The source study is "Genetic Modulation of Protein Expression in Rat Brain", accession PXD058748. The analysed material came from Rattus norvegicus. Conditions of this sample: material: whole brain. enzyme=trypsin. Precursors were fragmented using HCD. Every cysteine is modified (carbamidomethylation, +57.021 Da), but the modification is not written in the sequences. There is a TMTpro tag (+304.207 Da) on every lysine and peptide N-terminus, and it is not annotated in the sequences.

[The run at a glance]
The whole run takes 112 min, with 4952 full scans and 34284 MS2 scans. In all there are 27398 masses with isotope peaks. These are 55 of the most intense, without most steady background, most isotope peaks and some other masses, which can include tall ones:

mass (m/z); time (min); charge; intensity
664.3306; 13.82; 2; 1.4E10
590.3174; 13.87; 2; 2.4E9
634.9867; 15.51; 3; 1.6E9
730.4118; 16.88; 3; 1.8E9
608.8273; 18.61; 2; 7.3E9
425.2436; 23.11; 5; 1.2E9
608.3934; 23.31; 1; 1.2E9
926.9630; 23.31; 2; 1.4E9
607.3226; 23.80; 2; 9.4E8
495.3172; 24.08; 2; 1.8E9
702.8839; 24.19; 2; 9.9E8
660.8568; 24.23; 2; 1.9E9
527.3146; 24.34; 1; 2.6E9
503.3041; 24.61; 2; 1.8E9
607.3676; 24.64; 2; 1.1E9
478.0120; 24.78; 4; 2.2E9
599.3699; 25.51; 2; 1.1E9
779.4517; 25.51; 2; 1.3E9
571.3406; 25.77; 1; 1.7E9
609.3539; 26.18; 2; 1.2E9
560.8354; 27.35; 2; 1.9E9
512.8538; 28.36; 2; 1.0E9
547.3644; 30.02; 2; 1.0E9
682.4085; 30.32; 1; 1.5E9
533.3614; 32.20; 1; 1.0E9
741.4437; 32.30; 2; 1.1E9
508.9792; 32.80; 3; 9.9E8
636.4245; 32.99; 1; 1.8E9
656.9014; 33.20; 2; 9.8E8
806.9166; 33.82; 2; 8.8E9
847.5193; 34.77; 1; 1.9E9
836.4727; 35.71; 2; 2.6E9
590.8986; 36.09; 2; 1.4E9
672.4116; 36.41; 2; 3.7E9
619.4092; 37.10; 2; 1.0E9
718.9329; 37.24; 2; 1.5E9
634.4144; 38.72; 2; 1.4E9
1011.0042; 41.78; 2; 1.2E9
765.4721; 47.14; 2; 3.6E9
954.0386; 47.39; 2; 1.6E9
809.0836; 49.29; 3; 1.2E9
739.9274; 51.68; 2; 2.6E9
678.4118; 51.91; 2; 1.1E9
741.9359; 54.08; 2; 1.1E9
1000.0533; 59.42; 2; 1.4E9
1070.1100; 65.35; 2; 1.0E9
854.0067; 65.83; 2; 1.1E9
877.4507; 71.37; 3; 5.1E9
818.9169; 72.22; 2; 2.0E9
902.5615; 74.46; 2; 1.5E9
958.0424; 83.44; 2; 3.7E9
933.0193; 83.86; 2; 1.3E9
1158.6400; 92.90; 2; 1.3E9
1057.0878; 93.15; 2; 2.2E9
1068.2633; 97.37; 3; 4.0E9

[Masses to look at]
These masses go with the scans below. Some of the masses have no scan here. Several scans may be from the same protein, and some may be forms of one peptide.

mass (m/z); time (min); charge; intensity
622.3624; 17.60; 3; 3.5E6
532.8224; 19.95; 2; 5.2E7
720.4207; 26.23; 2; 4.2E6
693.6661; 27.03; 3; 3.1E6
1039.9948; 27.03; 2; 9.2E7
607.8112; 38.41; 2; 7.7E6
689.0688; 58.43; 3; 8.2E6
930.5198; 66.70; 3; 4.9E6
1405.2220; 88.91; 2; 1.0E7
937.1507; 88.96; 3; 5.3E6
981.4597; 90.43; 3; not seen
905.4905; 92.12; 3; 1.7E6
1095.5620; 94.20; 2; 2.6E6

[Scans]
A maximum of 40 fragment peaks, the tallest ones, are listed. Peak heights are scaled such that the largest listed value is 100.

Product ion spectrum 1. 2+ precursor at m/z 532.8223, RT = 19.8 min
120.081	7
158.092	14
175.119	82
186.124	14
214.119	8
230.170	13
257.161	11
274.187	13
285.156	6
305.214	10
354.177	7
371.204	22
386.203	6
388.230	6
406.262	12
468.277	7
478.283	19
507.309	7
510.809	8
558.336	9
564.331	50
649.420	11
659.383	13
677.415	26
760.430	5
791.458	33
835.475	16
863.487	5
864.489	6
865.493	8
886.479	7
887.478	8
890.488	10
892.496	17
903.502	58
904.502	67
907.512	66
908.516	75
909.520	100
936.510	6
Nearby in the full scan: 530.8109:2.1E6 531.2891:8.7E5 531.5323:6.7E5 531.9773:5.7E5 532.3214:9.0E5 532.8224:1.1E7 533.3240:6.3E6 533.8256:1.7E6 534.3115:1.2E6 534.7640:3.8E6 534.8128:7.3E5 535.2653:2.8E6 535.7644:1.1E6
Call: TTGINVR (prob. 99%)
Source protein: T-complex protein 1 subunit delta (Cct4, Q7TPB1)
Fragment annotation: y1 175.119 | y2 274.187 | y3 388.230 | y5 558.336 | y6 659.383 | b1 406.262 | b2 507.309 | b3 564.331 | b4 677.415 | b5 791.458 | y1-NH3 158.092 | y2-NH3 257.161 | y3-NH3 371.204 | a4 649.420 | internal-GIN 285.156 | internal-TGIN 386.203 | intact tag 305.214

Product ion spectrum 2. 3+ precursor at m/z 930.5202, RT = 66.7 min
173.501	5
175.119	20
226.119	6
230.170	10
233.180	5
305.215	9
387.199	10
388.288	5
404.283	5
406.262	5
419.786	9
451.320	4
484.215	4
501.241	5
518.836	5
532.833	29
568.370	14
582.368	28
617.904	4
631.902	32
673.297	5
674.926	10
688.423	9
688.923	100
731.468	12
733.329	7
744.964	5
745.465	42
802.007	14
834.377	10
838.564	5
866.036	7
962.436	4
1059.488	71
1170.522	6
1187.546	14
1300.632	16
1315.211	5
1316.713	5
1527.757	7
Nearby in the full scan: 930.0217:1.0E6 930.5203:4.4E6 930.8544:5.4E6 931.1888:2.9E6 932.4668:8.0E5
Call: TKPEVVNILQPQTTMNPDR (prob. 99%)
Source protein: NOVA alternative splicing regulator 2 (Nova2, F1M4H5)
Fragment annotation: y1 175.119 | y3 387.199 | y4 501.241 | y6 733.329 | y7 834.377 | y8 962.436 | y9 1059.488 | y10 1187.546 | y11 1300.632 | y13 1527.757 | b1 406.262 | b2 838.564 | b2(2+) 419.786 | b4(2+) 532.833 | b5(2+) 582.368 | b6(2+) 631.902 | b7(2+) 688.923 | b8(2+) 745.465 | b9(2+) 802.007 | b10(2+) 866.036 | y4-NH3 484.215 | y10-NH3 1170.522 | internal-QP 226.119 | internal-PQTTMN 673.297 | intact tag 305.215

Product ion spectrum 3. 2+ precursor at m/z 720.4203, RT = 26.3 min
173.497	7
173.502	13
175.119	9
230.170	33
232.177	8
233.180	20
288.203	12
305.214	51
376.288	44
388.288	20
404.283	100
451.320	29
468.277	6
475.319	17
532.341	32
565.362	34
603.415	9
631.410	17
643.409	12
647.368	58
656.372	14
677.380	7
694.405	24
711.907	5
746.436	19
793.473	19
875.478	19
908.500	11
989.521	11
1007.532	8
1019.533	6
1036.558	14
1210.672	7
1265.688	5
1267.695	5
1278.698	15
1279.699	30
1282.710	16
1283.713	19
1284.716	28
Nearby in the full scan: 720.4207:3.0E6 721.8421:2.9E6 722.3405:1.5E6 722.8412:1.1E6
Call: VQDVENK (prob. 99%)
Source protein: ERO1-like protein alpha (Ero1a, Q8R4A1)
Fragment annotation: y1 451.320 | y2 565.362 | y3 694.405 | y4 793.473 | y5 908.500 | y6 1036.558 | b1 404.283 | b2 532.341 | b3 647.368 | b4 746.436 | b5 875.478 | b6 989.521 | y3-NH3 677.380 | y6-NH3 1019.533 | a1 376.288 | prec-NH3(2+) 711.907 | intact tag 305.214

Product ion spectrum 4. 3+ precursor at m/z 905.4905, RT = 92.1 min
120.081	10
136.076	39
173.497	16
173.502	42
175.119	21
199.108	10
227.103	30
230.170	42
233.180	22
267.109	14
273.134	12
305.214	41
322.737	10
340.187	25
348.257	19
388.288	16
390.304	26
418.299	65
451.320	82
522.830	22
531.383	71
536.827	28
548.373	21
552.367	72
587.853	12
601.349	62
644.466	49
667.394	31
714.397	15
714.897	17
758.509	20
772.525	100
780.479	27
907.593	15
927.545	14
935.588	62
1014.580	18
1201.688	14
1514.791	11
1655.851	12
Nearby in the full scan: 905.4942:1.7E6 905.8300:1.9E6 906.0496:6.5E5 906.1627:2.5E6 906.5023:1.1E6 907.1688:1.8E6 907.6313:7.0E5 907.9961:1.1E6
Call: LLIQYHEPELCSFLDTK (prob. 99%)
Source protein: TBC1 domain family member 23 (Tbc1d23, D4AAH9)
Fragment annotation: y1 451.320 | y2 552.367 | y3 667.394 | y4 780.479 | y5 927.545 | y6 1014.580 | b1 418.299 | b2 531.383 | b3 644.466 | b4 772.525 | b5 935.588 | b6(2+) 536.827 | b7 1201.688 | b7(2+) 601.349 | b9(2+) 714.397 | a1 390.304 | a5 907.593 | internal-EP-CO 199.108 | internal-EP 227.103 | internal-HE 267.109 | internal-PEL 340.187 | imm F 120.081 | imm Y 136.076 | intact tag 305.214 | b9(2+) M+1 714.897

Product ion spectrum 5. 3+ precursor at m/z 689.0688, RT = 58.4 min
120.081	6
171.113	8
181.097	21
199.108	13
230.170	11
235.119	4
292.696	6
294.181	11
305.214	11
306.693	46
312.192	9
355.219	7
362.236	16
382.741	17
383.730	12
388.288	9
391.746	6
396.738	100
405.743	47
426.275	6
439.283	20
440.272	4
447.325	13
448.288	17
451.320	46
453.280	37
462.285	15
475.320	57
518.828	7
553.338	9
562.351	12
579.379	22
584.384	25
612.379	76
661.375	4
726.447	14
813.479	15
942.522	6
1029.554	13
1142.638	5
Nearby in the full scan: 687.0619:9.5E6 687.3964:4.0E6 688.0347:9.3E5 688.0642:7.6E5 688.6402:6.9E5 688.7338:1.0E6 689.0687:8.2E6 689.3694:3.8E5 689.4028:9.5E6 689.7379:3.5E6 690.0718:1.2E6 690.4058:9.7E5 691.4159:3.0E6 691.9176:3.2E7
Call: GIHPTIISESFQK (prob. 99%)
Source protein: T-complex protein 1 subunit delta (Cct4, Q7TPB1)
Fragment annotation: y1 451.320 | y2 579.379 | y3 726.447 | y4 813.479 | y5 942.522 | y6 1029.554 | y7 1142.638 | b1 362.236 | b2 475.320 | b3 612.379 | b3(2+) 306.693 | b4(2+) 355.219 | b5(2+) 405.743 | b6(2+) 462.285 | b7(2+) 518.828 | b5-H2O(2+) 396.738 | b6-H2O(2+) 453.280 | b8-H2O(2+) 553.338 | b10-H2O(2+) 661.375 | a2 447.325 | a3 584.384 | internal-PT-CO 171.113 | internal-PT-H2O 181.097 | internal-PT 199.108 | internal-HP 235.119 | internal-PTI-H2O 294.181 | internal-PTI 312.192 | imm F 120.081 | intact tag 305.214

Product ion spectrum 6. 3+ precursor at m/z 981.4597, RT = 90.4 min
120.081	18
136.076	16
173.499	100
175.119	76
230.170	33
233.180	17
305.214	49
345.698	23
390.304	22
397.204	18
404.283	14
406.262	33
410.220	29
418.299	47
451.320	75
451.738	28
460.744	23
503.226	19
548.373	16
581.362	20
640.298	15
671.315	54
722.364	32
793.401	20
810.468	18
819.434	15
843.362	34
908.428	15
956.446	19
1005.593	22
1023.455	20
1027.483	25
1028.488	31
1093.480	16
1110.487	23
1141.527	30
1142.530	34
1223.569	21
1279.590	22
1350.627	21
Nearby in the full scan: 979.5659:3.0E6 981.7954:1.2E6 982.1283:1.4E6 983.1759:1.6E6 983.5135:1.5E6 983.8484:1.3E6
Call: TGSGDADDSLLEQAHNAIGDYFADR (prob. 99%)
Source protein: WD repeat-containing protein 35 (Wdr35, A6N6J5)
Fragment annotation: y1 175.119 | y5 671.315 | y7 843.362 | y8 956.446 | y9 1027.483 | y10 1141.527 | b1 406.262 | b5 722.364 | b6 793.401 | b7 908.428 | b8 1023.455 | b9 1110.487 | b10 1223.569 | imm F 120.081 | imm Y 136.076 | intact tag 305.214 | y9 M+1 1028.488 | y10 M+1 1142.530

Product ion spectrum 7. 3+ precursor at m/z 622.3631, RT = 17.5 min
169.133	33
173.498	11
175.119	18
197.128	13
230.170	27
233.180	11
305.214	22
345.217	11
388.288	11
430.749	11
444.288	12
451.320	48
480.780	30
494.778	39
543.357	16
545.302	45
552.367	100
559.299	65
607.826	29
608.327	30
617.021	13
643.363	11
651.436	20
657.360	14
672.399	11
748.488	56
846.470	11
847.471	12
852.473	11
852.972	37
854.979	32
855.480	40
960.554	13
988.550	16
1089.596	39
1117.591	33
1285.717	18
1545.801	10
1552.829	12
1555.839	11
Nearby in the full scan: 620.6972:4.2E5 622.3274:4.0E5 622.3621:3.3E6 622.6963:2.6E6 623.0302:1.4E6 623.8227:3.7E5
Call: RVENGQEPVTK (prob. 99%)
Source protein: Double-stranded RNA-specific adenosine deaminase (Adar, P55266)
Fragment annotation: y1 451.320 | y2 552.367 | y3 651.436 | y4 748.488 | b3(2+) 345.217 | b5(2+) 430.749 | b6 988.550 | b6(2+) 494.778 | b7 1117.591 | b7(2+) 559.299 | b8(2+) 607.826 | b9(2+) 657.360 | b2-NH3 543.357 | b3-NH3 672.399 | a6 960.554 | a7 1089.596 | internal-PV-CO 169.133 | internal-PV 197.128 | intact tag 305.214 | b8(2+) M+1 608.327

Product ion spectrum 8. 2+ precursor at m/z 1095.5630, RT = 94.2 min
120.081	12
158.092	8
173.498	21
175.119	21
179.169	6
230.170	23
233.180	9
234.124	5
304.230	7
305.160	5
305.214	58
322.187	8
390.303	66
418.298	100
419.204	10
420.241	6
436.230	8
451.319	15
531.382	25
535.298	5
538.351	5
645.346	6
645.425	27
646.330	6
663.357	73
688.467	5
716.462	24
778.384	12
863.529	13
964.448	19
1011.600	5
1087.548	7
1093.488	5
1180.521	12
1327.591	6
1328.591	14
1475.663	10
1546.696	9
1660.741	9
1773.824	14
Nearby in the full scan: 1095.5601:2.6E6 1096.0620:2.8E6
Call: IINAFFSEGEDQVNFR (prob. 99%)
Source protein: Calcineurin B homologous protein 1 (Chp1, P61023)
Fragment annotation: y1 175.119 | y2 322.187 | y3 436.230 | y4 535.298 | y5 663.357 | y6 778.384 | y8 964.448 | y9 1093.488 | y10 1180.521 | y11 1327.591 | b1 418.298 | b2 531.382 | b3 645.425 | b4 716.462 | b5 863.529 | y1-NH3 158.092 | y2-NH3 305.160 | y3-NH3 419.204 | y5-NH3 646.330 | a1 390.303 | a4 688.467 | imm F 120.081 | intact tag 305.214

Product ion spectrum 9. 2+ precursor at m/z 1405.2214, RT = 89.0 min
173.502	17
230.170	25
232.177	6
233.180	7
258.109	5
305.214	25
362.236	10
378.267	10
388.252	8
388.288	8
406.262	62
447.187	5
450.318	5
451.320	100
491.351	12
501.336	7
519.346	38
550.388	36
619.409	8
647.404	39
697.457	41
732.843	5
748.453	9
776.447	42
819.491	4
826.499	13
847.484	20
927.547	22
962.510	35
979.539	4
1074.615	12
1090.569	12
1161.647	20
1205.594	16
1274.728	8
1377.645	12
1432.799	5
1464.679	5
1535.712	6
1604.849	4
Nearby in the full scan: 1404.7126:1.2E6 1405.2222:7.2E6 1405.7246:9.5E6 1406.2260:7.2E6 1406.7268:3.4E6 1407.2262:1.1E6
Call: TIQEADQDGDSAISFTEFVK (prob. 99%)
Source protein: Calcineurin B homologous protein 1 (Chp1, P61023)
Fragment annotation: y1 451.320 | y2 550.388 | y3 697.457 | y4 826.499 | y5 927.547 | y6 1074.615 | y7 1161.647 | y8 1274.728 | y10 1432.799 | y12 1604.849 | b1 406.262 | b2 519.346 | b3 647.404 | b4 776.447 | b5 847.484 | b6 962.510 | b7 1090.569 | b8 1205.594 | b10 1377.645 | b11 1464.679 | b12 1535.712 | b2-H2O 501.336 | a1 378.267 | a2 491.351 | a3 619.409 | a4 748.453 | a5 819.491 | internal-QE 258.109 | intact tag 305.214

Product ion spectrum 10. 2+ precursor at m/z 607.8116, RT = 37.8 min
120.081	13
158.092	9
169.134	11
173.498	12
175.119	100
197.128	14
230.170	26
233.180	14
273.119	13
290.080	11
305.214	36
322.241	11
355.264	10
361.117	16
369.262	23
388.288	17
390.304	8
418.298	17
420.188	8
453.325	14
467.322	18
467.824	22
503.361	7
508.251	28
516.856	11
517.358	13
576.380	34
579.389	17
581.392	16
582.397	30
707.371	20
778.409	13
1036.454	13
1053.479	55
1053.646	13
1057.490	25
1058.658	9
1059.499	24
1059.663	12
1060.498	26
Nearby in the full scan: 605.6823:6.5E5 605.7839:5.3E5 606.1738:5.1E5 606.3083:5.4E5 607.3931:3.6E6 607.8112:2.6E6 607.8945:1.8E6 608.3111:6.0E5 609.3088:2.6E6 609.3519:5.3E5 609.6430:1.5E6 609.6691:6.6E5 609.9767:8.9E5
Call: LCEAFDR (prob. 98%)
Source protein: 55 kDa erythrocyte membrane protein (Mpp1, Q6F6B2)
Fragment annotation: y1 175.119 | y4 508.251 | b1 418.298 | b3 707.371 | b4 778.409 | y1-NH3 158.092 | y2-NH3 273.119 | y3-NH3 420.188 | a1 390.304 | internal-CEA 361.117 | imm F 120.081 | intact tag 305.214

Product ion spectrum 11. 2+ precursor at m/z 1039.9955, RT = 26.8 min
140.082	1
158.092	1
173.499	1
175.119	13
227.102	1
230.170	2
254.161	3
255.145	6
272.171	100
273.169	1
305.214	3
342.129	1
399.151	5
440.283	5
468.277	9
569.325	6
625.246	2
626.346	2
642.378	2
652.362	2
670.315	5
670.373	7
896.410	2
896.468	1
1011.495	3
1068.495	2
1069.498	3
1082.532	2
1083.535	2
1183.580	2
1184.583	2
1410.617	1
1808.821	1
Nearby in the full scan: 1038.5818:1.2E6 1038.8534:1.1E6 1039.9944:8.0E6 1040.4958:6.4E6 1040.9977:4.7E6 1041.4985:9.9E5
Call: YTTPEDATPEPGEDPR (prob. 99%)
Source protein: Guanine nucleotide-binding protein G(s) subunit alpha isoforms XLas (Gnas, Q63803)
Fragment annotation: y1 175.119 | y2 272.171 | y6 670.315 | y8 896.410 | y10 1068.495 | b1 468.277 | b2 569.325 | b3 670.373 | b5 896.468 | b6 1011.495 | b7 1082.532 | b8 1183.580 | y1-NH3 158.092 | y2-H2O 254.161 | y2-NH3 255.145 | b3-H2O 652.362 | a1 440.283 | a3 642.378 | internal-PE 227.102 | internal-PED 342.129 | internal-PGED 399.151 | internal-PEPGED 625.246 | intact tag 305.214 | y10 M+1 1069.498 | b7 M+1 1083.535 | b8 M+1 1184.583

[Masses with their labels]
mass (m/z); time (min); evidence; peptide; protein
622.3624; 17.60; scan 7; RVENGQEPVTK; Adar
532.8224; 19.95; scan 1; TTGINVR; Cct4
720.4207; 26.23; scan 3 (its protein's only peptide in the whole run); VQDVENK; Ero1a (rests on one peptide)
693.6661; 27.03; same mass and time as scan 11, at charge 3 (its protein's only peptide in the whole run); YTTPEDATPEPGEDPR; Gnas (rests on one peptide)
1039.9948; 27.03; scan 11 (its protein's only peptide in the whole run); YTTPEDATPEPGEDPR; Gnas (rests on one peptide)
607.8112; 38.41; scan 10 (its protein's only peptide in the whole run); LCEAFDR; Mpp1 (rests on one peptide)
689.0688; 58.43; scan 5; GIHPTIISESFQK; Cct4
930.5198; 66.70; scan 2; TKPEVVNILQPQTTMNPDR; Nova2
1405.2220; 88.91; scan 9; TIQEADQDGDSAISFTEFVK; Chp1
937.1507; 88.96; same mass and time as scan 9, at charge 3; TIQEADQDGDSAISFTEFVK; Chp1
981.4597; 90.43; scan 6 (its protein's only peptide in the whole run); TGSGDADDSLLEQAHNAIGDYFADR; Wdr35 (rests on one peptide)
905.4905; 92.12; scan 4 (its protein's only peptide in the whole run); LLIQYHEPELCSFLDTK; Tbc1d23 (rests on one peptide)
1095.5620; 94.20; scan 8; IINAFFSEGEDQVNFR; Chp1

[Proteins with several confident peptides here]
- Scans 1 and 5: 2 peptides of T-complex protein 1 subunit delta (Cct4, Q7TPB1). These scans cover residues 127-139 and 490-496 of its 539 residues.
- Scans 8 and 9: 2 peptides of Calcineurin B homologous protein 1 (Chp1, P61023). These scans cover residues 66-81 and 159-178 of its 195 residues.